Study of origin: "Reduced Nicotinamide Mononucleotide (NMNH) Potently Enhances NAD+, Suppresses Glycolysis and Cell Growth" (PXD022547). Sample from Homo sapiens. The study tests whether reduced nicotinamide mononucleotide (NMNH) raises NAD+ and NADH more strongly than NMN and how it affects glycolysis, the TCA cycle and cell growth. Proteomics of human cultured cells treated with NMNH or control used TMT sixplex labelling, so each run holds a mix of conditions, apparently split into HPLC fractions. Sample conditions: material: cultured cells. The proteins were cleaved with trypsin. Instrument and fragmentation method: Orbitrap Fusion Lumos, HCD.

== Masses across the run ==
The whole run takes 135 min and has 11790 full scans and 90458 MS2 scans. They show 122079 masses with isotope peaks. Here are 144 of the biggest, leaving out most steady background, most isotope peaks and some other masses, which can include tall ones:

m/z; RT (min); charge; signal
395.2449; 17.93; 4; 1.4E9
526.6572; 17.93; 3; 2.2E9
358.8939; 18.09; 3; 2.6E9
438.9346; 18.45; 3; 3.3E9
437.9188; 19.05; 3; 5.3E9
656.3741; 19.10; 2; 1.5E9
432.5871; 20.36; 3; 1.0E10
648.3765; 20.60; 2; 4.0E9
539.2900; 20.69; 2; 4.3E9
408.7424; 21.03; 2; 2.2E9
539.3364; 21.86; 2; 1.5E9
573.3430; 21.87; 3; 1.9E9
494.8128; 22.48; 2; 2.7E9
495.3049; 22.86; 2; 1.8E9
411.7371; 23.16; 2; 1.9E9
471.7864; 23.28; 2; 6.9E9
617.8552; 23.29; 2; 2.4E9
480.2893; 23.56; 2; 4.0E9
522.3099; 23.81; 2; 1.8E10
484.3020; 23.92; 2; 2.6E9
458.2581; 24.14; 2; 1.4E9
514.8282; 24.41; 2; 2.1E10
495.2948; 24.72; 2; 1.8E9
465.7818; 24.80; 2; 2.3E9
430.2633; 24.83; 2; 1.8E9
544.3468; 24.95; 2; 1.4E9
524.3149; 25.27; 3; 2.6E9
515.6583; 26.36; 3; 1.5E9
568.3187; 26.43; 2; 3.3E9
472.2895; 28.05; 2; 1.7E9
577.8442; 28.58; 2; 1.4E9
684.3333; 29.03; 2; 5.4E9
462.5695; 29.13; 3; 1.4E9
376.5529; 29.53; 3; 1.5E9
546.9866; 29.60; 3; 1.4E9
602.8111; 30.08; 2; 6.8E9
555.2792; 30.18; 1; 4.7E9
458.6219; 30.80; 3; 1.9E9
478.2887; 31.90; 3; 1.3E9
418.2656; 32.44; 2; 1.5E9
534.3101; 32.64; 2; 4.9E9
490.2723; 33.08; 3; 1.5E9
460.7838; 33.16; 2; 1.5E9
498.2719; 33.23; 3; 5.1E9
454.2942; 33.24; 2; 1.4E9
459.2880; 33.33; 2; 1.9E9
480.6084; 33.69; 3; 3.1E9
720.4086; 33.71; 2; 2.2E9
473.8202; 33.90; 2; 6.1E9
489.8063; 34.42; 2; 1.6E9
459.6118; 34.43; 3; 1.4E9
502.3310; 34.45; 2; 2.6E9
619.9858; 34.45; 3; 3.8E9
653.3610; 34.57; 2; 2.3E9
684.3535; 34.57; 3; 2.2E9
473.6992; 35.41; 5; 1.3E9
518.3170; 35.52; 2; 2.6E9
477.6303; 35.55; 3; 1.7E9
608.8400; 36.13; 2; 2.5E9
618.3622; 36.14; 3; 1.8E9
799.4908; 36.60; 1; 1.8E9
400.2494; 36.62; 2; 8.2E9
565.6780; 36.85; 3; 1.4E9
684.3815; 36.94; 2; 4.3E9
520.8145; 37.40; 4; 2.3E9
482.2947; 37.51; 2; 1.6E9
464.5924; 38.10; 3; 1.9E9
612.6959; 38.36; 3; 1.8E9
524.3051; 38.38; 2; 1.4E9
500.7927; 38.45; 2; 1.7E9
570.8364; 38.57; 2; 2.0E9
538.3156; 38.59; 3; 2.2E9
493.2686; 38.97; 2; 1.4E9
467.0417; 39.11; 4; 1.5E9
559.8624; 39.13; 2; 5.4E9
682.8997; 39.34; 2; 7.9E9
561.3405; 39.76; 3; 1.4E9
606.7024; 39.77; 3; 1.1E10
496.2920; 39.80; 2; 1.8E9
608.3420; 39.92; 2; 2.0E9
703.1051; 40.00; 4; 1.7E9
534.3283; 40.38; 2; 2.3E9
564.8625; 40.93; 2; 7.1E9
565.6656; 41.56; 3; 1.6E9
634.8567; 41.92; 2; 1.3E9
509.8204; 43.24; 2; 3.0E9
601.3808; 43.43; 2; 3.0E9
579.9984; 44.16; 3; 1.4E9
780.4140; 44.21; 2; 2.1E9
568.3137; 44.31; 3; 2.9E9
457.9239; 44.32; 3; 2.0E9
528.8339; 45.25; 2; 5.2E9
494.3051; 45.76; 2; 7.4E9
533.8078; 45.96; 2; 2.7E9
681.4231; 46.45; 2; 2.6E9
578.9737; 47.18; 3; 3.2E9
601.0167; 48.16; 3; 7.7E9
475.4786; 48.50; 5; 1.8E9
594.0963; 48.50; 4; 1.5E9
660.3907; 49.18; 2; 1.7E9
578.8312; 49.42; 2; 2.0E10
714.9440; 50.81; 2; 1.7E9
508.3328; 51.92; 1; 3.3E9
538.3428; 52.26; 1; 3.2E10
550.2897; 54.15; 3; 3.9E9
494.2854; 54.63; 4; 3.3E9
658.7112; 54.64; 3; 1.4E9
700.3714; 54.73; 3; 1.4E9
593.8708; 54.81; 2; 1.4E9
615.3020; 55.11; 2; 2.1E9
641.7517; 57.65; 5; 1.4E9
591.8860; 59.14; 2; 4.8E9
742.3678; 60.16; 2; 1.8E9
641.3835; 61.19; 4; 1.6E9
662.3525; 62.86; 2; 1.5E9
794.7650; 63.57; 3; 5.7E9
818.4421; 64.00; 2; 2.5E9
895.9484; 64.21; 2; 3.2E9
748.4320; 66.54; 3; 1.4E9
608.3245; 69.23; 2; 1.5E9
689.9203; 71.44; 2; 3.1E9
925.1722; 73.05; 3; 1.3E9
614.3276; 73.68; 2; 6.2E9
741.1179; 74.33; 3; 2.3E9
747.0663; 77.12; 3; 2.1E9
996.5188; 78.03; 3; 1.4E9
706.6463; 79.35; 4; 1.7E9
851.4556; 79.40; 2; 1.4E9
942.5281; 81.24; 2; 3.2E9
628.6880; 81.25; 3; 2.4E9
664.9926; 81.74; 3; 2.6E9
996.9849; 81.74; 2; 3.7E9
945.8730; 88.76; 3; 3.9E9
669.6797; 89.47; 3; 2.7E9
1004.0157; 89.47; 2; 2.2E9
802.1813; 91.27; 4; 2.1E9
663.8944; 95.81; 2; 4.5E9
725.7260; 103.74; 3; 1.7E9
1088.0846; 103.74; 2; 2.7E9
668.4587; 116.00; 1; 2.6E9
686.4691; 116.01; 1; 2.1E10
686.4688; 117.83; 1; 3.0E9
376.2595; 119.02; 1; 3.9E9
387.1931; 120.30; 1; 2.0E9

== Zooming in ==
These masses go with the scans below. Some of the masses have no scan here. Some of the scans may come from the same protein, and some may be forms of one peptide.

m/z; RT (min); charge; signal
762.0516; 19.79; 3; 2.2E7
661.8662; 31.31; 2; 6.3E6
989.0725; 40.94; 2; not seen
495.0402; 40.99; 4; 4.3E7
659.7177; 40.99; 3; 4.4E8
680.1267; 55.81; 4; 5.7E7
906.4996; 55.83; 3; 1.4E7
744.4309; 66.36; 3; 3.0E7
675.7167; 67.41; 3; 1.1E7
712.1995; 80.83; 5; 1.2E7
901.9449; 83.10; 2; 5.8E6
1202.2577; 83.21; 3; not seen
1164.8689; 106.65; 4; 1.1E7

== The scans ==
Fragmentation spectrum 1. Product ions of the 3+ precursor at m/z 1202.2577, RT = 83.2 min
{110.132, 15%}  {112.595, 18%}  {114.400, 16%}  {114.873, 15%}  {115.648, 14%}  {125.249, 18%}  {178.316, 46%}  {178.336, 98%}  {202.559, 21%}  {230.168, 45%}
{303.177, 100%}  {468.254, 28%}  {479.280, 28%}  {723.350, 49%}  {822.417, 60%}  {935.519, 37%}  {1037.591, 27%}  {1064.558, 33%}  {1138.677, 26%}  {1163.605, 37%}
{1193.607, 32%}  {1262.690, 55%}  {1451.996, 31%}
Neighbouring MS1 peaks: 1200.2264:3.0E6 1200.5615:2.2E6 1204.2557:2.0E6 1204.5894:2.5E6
Match: [TMT6plex]-NYSEVIEVDESDVEEDIFPTTSK[TMT6plex]TDQR as its M+1 isotope - strong
Annotated peaks: {"y2": 303.177, "y9": 1262.690, "b4": 723.350, "b5": 822.417, "b8": 1163.605, "a2": 479.280, "cleaved tag": 230.168}

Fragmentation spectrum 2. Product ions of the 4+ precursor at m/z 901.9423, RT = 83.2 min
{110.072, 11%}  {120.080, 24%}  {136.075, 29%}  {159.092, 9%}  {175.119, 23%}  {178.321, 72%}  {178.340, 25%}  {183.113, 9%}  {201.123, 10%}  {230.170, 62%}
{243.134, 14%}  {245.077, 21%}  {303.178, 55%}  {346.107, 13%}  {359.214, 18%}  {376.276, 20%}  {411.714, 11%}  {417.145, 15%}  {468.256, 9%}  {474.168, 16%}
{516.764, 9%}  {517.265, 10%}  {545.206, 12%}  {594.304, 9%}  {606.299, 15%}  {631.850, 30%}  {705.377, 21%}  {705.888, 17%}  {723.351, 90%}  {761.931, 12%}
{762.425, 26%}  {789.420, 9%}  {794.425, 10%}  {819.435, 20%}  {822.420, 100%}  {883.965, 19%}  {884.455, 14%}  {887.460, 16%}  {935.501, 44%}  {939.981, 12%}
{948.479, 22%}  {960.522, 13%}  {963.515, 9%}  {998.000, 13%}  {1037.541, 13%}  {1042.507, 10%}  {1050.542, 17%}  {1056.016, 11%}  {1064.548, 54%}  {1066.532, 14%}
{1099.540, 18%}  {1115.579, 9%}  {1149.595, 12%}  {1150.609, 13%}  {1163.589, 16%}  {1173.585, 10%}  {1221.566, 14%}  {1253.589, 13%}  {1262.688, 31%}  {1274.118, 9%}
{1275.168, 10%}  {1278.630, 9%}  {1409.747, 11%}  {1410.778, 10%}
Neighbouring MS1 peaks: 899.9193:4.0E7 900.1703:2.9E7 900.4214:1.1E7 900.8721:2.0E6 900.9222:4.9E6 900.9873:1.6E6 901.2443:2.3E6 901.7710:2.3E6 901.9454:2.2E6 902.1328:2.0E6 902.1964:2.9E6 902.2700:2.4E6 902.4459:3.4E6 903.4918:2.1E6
Match: [TMT6plex]-NYSEVIEVDESDVEEDIFPTTSK[TMT6plex]TDQR as its M+1 isotope - very strong
Annotated peaks: {"y1": 175.119, "y2": 303.178, "y9": 1262.688, "y9 2+": 631.850, "y10": 1409.747, "y10 2+": 705.377, "y11 2+": 761.931, "y12 2+": 819.435, "y13 2+": 883.965, "y14 2+": 948.479, "y15 2+": 998.000, "b3": 594.304, "b4": 723.351, "b5": 822.420, "b6": 935.501, "b7": 1064.548, "b9": 1278.630, "y14-NH3 2+": 939.981, "a5": 794.425, "IE internal": 243.134, "DE internal": 245.077, "immonium F": 120.080, "immonium Y": 136.075, "cleaved tag": 230.170}

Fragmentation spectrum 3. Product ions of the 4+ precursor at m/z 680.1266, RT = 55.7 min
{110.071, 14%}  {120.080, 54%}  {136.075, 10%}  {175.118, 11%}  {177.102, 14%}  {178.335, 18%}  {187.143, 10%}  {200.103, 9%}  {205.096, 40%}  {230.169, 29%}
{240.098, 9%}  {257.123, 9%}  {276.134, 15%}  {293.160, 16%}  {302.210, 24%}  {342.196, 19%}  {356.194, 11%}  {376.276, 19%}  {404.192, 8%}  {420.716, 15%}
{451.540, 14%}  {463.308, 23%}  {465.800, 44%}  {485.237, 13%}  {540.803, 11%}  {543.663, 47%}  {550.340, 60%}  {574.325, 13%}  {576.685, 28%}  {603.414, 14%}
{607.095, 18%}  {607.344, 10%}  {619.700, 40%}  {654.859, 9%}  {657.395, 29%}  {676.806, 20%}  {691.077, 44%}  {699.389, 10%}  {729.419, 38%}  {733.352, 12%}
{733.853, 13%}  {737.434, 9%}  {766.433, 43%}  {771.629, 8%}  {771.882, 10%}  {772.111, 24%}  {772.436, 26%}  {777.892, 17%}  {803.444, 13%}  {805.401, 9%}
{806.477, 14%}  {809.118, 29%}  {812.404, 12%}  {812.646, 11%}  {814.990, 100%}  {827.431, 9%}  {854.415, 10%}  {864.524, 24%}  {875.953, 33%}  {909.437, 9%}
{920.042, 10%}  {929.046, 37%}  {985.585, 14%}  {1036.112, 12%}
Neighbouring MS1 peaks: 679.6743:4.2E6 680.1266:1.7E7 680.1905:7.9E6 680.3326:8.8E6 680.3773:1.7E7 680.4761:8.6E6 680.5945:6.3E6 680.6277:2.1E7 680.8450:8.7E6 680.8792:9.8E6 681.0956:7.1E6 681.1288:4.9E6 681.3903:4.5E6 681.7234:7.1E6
Match: FGAQQDTIEVPEK[TMT6plex]DLVDK[TMT6plex]AR - very strong
Annotated peaks: {"y1": 175.118, "y3": 603.414, "y3 2+": 302.210, "y6 2+": 465.800, "y10 2+": 814.990, "y10 3+": 543.663, "y11 2+": 864.524, "y11 3+": 576.685, "y12 2+": 929.046, "y12 3+": 619.700, "y13 2+": 985.585, "y13 3+": 657.395, "y14 2+": 1036.112, "y14 3+": 691.077, "y15 3+": 729.419, "y16 3+": 772.111, "b2": 205.096, "b3": 276.134, "b4": 404.192, "y10-NH3 2+": 806.477, "y12-H2O 2+": 920.042, "a2": 177.102, "AQ internal": 200.103, "QQ internal": 257.123, "PEK[TMT6plex]D internal": 699.389, "immonium F": 120.080, "cleaved tag": 230.169}

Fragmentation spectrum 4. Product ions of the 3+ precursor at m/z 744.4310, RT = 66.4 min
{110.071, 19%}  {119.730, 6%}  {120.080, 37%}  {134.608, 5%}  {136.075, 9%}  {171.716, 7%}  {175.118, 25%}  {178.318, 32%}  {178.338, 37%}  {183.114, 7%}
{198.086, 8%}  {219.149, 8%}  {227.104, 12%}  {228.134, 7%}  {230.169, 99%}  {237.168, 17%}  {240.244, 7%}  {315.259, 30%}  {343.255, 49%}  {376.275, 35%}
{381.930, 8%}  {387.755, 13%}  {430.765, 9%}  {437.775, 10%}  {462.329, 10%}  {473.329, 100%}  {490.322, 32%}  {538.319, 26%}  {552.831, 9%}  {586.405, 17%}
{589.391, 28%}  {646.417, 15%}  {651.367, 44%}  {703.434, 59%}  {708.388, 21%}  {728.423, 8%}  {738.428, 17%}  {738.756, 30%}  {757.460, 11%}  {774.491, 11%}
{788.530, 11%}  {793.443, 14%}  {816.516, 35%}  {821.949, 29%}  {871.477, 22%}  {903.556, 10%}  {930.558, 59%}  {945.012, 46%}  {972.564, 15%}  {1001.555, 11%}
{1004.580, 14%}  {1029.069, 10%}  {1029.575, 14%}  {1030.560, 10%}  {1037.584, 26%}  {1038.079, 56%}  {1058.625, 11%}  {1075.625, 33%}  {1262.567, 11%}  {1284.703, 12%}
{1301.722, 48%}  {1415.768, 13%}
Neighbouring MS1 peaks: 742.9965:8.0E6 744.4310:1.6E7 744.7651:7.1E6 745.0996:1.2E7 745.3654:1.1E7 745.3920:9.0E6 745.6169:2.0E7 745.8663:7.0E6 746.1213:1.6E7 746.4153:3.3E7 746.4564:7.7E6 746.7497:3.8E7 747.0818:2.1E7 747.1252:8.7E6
Match: [TMT6plex]-IFVGGLNPEATEEK[TMT6plex]IR - very strong
Annotated peaks: {"y1": 175.118, "y4": 774.491, "y4 2+": 387.755, "y5": 903.556, "y6": 1004.580, "y7": 1075.625, "y7 2+": 538.319, "y9": 1301.722, "y9 2+": 651.367, "y10": 1415.768, "y10 2+": 708.388, "y12 2+": 793.443, "y13 2+": 821.949, "y14 2+": 871.477, "y15 2+": 945.012, "b1": 343.255, "b2": 490.322, "b3": 589.391, "b4": 646.417, "b5": 703.434, "b6": 816.516, "b7": 930.558, "y9-NH3": 1284.703, "a1": 315.259, "a2": 462.329, "p-H2O 3+": 738.428, "p-NH3 3+": 738.756, "PE internal": 227.104, "LN internal": 228.134, "immonium F": 120.080, "cleaved tag": 230.169}

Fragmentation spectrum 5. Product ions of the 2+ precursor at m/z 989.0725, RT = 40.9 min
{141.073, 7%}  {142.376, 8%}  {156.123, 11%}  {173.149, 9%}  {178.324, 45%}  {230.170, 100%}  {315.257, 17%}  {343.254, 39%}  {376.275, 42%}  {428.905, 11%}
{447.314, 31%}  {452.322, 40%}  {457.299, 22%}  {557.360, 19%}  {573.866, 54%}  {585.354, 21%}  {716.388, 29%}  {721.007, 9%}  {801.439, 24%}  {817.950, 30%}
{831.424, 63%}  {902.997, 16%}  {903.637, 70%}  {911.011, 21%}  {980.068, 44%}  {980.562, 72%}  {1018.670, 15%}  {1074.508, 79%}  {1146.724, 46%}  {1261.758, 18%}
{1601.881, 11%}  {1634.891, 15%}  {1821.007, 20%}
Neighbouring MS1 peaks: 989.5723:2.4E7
Match: [TMT6plex]-LNQMDQDK[TMT6plex]VAK[TMT6plex] - very strong
Annotated peaks: {"y1": 376.275, "y2": 447.314, "y4": 903.637, "y5": 1018.670, "y6": 1146.724, "y6 2+": 573.866, "y7": 1261.758, "y10": 1634.891, "y10 2+": 817.950, "b1": 343.254, "b2": 457.299, "b3": 585.354, "b4": 716.388, "b5": 831.424, "b7": 1074.508, "b10": 1601.881, "b10 2+": 801.439, "a1": 315.257, "a3": 557.360, "p-H2O 2+": 980.068, "p-NH3 2+": 980.562, "cleaved tag": 230.170}

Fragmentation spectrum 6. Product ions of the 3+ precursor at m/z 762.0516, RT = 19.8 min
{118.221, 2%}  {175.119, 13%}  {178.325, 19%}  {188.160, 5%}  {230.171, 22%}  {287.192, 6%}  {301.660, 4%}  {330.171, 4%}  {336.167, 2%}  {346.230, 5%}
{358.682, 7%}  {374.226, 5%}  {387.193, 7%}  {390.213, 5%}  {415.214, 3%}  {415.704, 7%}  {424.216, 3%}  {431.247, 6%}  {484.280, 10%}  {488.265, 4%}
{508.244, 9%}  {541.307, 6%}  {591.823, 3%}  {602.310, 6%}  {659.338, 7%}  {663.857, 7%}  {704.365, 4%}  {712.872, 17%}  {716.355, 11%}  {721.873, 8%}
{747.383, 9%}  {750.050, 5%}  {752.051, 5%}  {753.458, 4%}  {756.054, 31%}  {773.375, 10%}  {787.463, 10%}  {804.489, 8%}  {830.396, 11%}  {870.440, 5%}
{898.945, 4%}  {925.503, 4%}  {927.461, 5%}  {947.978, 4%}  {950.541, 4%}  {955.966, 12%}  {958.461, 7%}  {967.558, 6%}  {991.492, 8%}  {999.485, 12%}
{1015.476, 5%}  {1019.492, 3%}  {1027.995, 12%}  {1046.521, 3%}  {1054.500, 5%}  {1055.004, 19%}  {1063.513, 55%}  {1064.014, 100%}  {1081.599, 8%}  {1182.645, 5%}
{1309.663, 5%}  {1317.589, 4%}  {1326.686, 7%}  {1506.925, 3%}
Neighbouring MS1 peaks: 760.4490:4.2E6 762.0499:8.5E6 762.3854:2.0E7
Match: [TMT6plex]-GSGGGGGGGGQGSTNYGK[TMT6plex]SQR - very strong
Annotated peaks: {"y1": 175.119, "y3": 390.213, "y5": 804.489, "y6": 967.558, "y6 2+": 484.280, "y7": 1081.599, "y7 2+": 541.307, "y8": 1182.645, "y8 2+": 591.823, "y10": 1326.686, "y10 2+": 663.857, "y16 2+": 870.440, "y17 2+": 898.945, "y18 2+": 927.461, "y19 2+": 955.966, "y20 2+": 999.485, "b1": 287.192, "b2": 374.226, "b3": 431.247, "b4": 488.265, "b6": 602.310, "b7": 659.338, "b8": 716.355, "b9": 773.375, "b10": 830.396, "b11": 958.461, "b12": 1015.476, "b15": 1317.589, "b18 2+": 947.978, "b19 2+": 991.492, "y5-NH3": 787.463, "y6-NH3": 950.541, "y10-NH3": 1309.663, "y12-H2O 2+": 747.383, "b20-H2O 2+": 1046.521, "a2": 346.230, "p-H2O 3+": 756.054, "cleaved tag": 230.171}

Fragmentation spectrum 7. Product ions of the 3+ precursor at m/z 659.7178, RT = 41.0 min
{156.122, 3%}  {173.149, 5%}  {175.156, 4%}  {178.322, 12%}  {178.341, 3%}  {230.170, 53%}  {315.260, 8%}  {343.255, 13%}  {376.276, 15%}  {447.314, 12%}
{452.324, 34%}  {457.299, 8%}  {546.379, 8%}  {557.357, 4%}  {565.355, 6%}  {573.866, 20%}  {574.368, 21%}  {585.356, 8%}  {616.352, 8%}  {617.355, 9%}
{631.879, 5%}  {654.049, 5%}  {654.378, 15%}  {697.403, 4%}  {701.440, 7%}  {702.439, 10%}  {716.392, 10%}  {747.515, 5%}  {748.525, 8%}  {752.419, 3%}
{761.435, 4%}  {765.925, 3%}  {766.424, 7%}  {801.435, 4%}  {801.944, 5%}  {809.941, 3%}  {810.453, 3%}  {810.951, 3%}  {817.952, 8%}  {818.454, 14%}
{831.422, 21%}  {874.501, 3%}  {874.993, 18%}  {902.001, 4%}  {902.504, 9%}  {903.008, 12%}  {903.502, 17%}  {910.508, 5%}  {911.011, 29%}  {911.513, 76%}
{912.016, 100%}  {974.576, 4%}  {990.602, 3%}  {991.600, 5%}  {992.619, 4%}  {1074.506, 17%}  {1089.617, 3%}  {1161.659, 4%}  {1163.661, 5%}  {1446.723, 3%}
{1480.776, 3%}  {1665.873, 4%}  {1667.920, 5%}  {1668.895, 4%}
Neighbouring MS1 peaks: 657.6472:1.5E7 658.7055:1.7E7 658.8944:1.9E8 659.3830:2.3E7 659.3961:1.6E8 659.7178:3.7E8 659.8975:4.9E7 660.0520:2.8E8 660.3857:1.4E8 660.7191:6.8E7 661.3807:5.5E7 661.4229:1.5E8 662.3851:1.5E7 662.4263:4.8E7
The same neutral mass as scan 5, at another charge and at about the same time. The peaks in common include that scan's b4, b5, b7, b10 2+, y1, y2, y6 2+ and y10 2+.
Match: [TMT6plex]-LNQMDQDK[TMT6plex]VAK[TMT6plex] - very strong
Annotated peaks: {"y1": 376.276, "y2": 447.314, "y3": 546.379, "y4 2+": 452.324, "y6 2+": 573.866, "y10 2+": 817.952, "b1": 343.255, "b2": 457.299, "b3": 585.356, "b4": 716.392, "b5": 831.422, "b7": 1074.506, "b9 2+": 765.925, "b10 2+": 801.435, "y6-NH3 2+": 565.355, "y9-NH3 2+": 752.419, "a1": 315.260, "a3": 557.357, "p-NH3 3+": 654.049, "cleaved tag": 230.170, "y6 2+ isotope": 574.368, "b10 2+ isotope": 801.944, "y10 2+ isotope": 818.454}

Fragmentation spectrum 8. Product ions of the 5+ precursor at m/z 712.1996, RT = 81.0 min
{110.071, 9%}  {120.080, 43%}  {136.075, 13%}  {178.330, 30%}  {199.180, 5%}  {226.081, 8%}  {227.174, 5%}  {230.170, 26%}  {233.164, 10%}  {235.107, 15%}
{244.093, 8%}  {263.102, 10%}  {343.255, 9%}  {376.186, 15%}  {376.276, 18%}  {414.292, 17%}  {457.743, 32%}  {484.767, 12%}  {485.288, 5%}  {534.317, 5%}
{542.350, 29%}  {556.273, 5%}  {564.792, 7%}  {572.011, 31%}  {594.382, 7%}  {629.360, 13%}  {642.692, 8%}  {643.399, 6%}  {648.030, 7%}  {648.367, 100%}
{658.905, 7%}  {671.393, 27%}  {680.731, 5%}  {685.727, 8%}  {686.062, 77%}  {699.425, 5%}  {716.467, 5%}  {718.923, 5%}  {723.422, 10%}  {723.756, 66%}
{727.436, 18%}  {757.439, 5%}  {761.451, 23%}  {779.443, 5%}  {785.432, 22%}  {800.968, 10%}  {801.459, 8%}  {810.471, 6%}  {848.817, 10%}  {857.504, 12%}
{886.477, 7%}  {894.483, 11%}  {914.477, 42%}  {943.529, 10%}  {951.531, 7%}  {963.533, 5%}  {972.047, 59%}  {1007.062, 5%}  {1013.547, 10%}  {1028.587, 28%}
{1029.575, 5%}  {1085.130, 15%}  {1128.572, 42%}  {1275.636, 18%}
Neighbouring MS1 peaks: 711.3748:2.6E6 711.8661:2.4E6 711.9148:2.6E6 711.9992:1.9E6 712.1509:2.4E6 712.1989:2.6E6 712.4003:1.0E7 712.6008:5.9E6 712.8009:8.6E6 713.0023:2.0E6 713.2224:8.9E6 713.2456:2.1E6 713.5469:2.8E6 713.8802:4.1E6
Match: [TMT6plex]-LAQENEVDFILLGGDLFHENK[TMT6plex]PSRK[TMT6plex] - very strong
Annotated peaks: {"y1": 376.276, "y4": 716.467, "y6 2+": 594.382, "y7 2+": 658.905, "y8 2+": 727.436, "y8 3+": 485.288, "y9 2+": 800.968, "y9 3+": 534.317, "y10 2+": 857.504, "y10 3+": 572.011, "y12 2+": 943.529, "y12 3+": 629.360, "y13 2+": 972.047, "y13 3+": 648.367, "y14 2+": 1028.587, "y14 3+": 686.062, "y15 2+": 1085.130, "y15 3+": 723.756, "y16 3+": 761.451, "y17 3+": 810.471, "y18 3+": 848.817, "b1": 343.255, "b2": 414.292, "b3": 542.350, "b4": 671.393, "b5": 785.432, "b6": 914.477, "b7": 1013.547, "b8": 1128.572, "b9": 1275.636, "y8-NH3 2+": 718.923, "y13-NH3 2+": 963.533, "a4": 643.399, "a5": 757.439, "a6": 886.477, "IL-CO internal": 199.180, "EN-H2O internal": 226.081, "IL internal": 227.174, "DF-CO internal": 235.107, "EN internal": 244.093, "DF internal": 263.102, "DFI internal": 376.186, "immonium H": 110.071, "immonium F": 120.080, "cleaved tag": 230.170}

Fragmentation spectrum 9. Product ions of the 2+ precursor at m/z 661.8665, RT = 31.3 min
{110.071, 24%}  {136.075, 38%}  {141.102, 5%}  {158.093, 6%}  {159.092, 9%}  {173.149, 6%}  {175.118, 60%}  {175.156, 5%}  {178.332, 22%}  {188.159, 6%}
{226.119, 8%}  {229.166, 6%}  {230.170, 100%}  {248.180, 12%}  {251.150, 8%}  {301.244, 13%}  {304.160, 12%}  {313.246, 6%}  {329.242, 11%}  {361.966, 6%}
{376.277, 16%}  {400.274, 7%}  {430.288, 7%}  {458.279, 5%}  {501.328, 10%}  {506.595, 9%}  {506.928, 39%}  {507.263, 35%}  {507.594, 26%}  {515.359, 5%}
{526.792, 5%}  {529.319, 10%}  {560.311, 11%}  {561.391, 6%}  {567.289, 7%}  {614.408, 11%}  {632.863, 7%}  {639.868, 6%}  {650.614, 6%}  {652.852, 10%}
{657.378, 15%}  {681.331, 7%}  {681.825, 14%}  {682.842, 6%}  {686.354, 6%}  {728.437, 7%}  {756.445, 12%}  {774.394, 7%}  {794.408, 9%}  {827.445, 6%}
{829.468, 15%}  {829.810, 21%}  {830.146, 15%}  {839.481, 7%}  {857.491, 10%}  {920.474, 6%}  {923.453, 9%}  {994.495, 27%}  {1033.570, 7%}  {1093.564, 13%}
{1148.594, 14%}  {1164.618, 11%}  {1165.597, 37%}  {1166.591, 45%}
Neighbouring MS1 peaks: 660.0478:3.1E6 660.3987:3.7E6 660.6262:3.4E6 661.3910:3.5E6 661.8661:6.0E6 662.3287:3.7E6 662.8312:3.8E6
Match: [TMT6plex]-VAEQVTYQR - very strong
Annotated peaks: {"y1": 175.118, "y4": 567.289, "y6": 794.408, "y7": 923.453, "y8": 994.495, "b1": 329.242, "b2": 400.274, "b3": 529.319, "b4": 657.378, "b5": 756.445, "b6": 857.491, "b8": 1148.594, "y1-NH3": 158.093, "b6-H2O": 839.481, "a1": 301.244, "a3": 501.328, "p-H2O 2+": 652.852, "immonium Y": 136.075, "cleaved tag": 230.170}

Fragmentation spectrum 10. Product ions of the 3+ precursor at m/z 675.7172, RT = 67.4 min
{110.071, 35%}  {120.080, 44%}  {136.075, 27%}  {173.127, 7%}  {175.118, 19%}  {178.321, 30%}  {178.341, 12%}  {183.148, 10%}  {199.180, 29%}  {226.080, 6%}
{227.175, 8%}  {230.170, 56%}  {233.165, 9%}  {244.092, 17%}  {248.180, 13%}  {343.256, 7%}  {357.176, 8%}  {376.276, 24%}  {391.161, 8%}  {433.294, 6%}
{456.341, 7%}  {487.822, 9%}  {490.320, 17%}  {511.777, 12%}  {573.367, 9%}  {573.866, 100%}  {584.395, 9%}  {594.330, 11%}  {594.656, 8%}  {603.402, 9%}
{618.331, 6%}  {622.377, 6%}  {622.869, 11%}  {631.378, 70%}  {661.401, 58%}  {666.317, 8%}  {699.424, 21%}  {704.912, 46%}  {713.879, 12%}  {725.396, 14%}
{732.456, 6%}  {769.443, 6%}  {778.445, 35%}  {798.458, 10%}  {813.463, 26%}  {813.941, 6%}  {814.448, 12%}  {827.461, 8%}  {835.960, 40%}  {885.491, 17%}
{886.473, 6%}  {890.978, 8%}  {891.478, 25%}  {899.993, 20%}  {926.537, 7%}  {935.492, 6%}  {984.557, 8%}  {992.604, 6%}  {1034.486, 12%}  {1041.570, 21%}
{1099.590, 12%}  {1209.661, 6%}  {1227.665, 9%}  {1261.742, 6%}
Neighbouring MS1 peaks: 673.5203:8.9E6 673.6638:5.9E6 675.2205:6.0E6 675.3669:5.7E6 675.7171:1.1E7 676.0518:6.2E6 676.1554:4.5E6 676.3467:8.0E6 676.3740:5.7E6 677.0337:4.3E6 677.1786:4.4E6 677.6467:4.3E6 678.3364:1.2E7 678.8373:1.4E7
Match: [TMT6plex]-ILGADNIDVSHPIIYR - very strong
Annotated peaks: {"y1": 175.118, "y5": 661.401, "y6": 798.458, "y7": 885.491, "y8": 984.557, "y9": 1099.590, "b1": 343.256, "b2": 456.341, "b4": 584.395, "b5": 699.424, "b6": 813.463, "b7": 926.537, "b8": 1041.570, "b10": 1227.665, "b10-H2O": 1209.661, "b14-NH3 2+": 835.960, "GAD internal": 244.092, "LGAD internal": 357.176, "immonium H": 110.071, "immonium Y": 136.075, "cleaved tag": 230.170}

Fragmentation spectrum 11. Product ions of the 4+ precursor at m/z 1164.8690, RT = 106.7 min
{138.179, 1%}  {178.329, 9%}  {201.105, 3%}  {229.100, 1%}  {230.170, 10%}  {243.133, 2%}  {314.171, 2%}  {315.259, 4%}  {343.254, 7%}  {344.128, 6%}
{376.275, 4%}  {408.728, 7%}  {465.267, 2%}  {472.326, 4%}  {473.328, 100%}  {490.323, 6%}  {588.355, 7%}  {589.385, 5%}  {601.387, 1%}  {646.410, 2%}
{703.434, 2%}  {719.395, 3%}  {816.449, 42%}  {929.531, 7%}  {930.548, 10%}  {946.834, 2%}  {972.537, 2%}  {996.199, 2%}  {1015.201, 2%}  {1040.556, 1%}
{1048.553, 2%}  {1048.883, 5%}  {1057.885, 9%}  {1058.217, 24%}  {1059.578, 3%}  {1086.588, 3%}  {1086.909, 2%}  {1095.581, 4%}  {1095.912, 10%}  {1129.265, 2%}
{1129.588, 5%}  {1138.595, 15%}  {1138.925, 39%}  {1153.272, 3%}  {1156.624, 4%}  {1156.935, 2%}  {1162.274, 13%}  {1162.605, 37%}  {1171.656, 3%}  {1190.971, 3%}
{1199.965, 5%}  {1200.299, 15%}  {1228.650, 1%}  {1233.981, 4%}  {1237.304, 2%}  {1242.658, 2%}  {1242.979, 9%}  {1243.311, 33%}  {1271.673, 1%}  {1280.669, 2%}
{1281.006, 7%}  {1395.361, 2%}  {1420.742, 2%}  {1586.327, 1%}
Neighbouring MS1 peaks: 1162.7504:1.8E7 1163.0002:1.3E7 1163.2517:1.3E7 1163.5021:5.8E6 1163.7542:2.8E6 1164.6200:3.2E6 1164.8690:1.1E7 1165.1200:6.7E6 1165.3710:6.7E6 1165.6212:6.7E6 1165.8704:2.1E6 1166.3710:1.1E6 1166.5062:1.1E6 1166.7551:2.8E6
Match: [TMT6plex]-IFVGGLNPEATEEK[TMT6plex]IREYFGEFGEIEAIELPMDPK[TMT6plex] as its M+1 isotope - very strong
Annotated peaks: {"y1": 376.275, "y2": 473.328, "y3": 588.355, "y4": 719.395, "y5": 816.449, "y5 2+": 408.728, "y6": 929.531, "y6 2+": 465.267, "y8": 1171.656, "b1": 343.254, "b2": 490.323, "b3": 589.385, "b4": 646.410, "b5": 703.434, "b14 2+": 972.537, "b21 3+": 946.834, "b24 2+": 1586.327, "b24 3+": 1057.885, "b25 3+": 1095.581, "b26 3+": 1138.595, "b27 3+": 1162.274, "b28 3+": 1199.965, "b29 3+": 1242.979, "b30 3+": 1280.669, "y7-H2O": 1040.556, "a1": 315.259, "PM-CO internal": 201.105, "PM internal": 229.100, "EI internal": 243.133, "IEA internal": 314.171, "PMD internal": 344.128, "cleaved tag": 230.170, "b24 3+ isotope": 1058.217, "b25 3+ isotope": 1095.912, "b26 3+ isotope": 1138.925, "b27 3+ isotope": 1162.605, "b28 3+ isotope": 1200.299, "b29 3+ isotope": 1243.311, "b30 3+ isotope": 1281.006}

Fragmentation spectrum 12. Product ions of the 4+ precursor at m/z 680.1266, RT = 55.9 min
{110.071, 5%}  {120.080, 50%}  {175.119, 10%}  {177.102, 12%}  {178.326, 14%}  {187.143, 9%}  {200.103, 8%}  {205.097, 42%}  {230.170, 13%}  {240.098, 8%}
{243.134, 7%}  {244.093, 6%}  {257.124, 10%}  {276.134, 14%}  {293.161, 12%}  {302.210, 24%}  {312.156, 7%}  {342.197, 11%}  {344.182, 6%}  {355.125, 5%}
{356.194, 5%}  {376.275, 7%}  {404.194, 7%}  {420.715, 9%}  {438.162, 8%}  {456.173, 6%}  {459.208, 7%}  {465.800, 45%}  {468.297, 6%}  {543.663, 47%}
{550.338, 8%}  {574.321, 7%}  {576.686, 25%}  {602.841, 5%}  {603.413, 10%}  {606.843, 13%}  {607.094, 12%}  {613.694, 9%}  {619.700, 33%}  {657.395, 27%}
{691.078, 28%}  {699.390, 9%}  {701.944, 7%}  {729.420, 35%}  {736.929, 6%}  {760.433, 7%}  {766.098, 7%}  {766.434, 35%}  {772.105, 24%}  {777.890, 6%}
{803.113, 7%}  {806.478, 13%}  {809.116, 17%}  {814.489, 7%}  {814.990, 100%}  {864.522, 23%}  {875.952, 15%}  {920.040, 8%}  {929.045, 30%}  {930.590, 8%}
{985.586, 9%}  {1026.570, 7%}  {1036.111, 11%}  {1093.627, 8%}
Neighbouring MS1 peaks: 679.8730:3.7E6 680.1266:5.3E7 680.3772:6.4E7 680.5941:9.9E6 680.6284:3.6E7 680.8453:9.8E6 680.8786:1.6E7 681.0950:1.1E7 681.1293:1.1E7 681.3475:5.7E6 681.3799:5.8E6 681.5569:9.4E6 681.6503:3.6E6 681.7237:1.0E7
Same precursor as scan 3 and at about the same time. Shared peaks include that scan's y12 2+, y12 3+, y13 2+, y13 3+, y14 2+, y14 3+, y15 3+ and y16 3+.
Match: FGAQQDTIEVPEK[TMT6plex]DLVDK[TMT6plex]AR - very strong
Annotated peaks: {"y1": 175.119, "y3": 603.413, "y3 2+": 302.210, "y6": 930.590, "y6 2+": 465.800, "y8 2+": 701.944, "y8 3+": 468.297, "y10 2+": 814.990, "y10 3+": 543.663, "y11 2+": 864.522, "y11 3+": 576.686, "y12 2+": 929.045, "y12 3+": 619.700, "y13 2+": 985.586, "y13 3+": 657.395, "y14 2+": 1036.111, "y14 3+": 691.078, "y15 2+": 1093.627, "y15 3+": 729.420, "y16 3+": 772.105, "b2": 205.097, "b3": 276.134, "b4": 404.194, "y10-NH3 2+": 806.478, "y12-H2O 2+": 920.040, "a2": 177.102, "AQ internal": 200.103, "IE internal": 243.134, "QD internal": 244.093, "QQ internal": 257.124, "TIE internal": 344.182, "DTIE internal": 459.208, "PEK[TMT6plex]D internal": 699.390, "immonium F": 120.080, "cleaved tag": 230.170}

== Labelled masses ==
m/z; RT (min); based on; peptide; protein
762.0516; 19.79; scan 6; [TMT6plex]-GSGGGGGGGGQGSTNYGK[TMT6plex]SQR; HNRNPAB
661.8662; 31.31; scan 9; [TMT6plex]-VAEQVTYQR; MCM2
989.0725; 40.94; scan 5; [TMT6plex]-LNQMDQDK[TMT6plex]VAK[TMT6plex]; MCM2
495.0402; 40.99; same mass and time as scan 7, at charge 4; [TMT6plex]-LNQMDQDK[TMT6plex]VAK[TMT6plex]; MCM2
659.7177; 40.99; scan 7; [TMT6plex]-LNQMDQDK[TMT6plex]VAK[TMT6plex]; MCM2
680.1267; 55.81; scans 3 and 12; FGAQQDTIEVPEK[TMT6plex]DLVDK[TMT6plex]AR; MCM2
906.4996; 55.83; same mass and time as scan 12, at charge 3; FGAQQDTIEVPEK[TMT6plex]DLVDK[TMT6plex]AR; MCM2
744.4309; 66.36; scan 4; [TMT6plex]-IFVGGLNPEATEEK[TMT6plex]IR; HNRNPAB (or a close relative)
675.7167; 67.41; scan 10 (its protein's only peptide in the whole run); [TMT6plex]-ILGADNIDVSHPIIYR; FEM1B (rests on one peptide)
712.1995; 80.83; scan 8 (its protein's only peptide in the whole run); [TMT6plex]-LAQENEVDFILLGGDLFHENK[TMT6plex]PSRK[TMT6plex]; MRE11 (rests on one peptide)
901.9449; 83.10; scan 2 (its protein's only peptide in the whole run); [TMT6plex]-NYSEVIEVDESDVEEDIFPTTSK[TMT6plex]TDQR as its M+1 isotope; MRE11 (rests on one peptide)
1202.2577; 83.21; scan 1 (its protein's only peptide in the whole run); [TMT6plex]-NYSEVIEVDESDVEEDIFPTTSK[TMT6plex]TDQR as its M+1 isotope; MRE11 (rests on one peptide)
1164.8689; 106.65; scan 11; [TMT6plex]-IFVGGLNPEATEEK[TMT6plex]IREYFGEFGEIEAIELPMDPK[TMT6plex] as its M+1 isotope; HNRNPAB (or a close relative)

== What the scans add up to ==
- Scans 1, 2 and 8: 2 peptides of Double-strand break repair protein MRE11 (MRE11, P49959). These scans cover residues 46-70 and 639-665 of its 708 residues.
- Scans 3, 5, 7, 9 and 12: 3 peptides of DNA replication licensing factor MCM2 (MCM2, P49736). These scans cover residues 735-745, 840-848 and 851-870 of its 904 residues.
- Scans 4, 6 and 11: 3 peptides of Isoform 3 of Heterogeneous nuclear ribonucleoprotein A/B (HNRNPAB, Q99729-3). These scans cover residues 156-190 and 254-274 of its 285 residues. 2 of the peptides could also come from a close relative.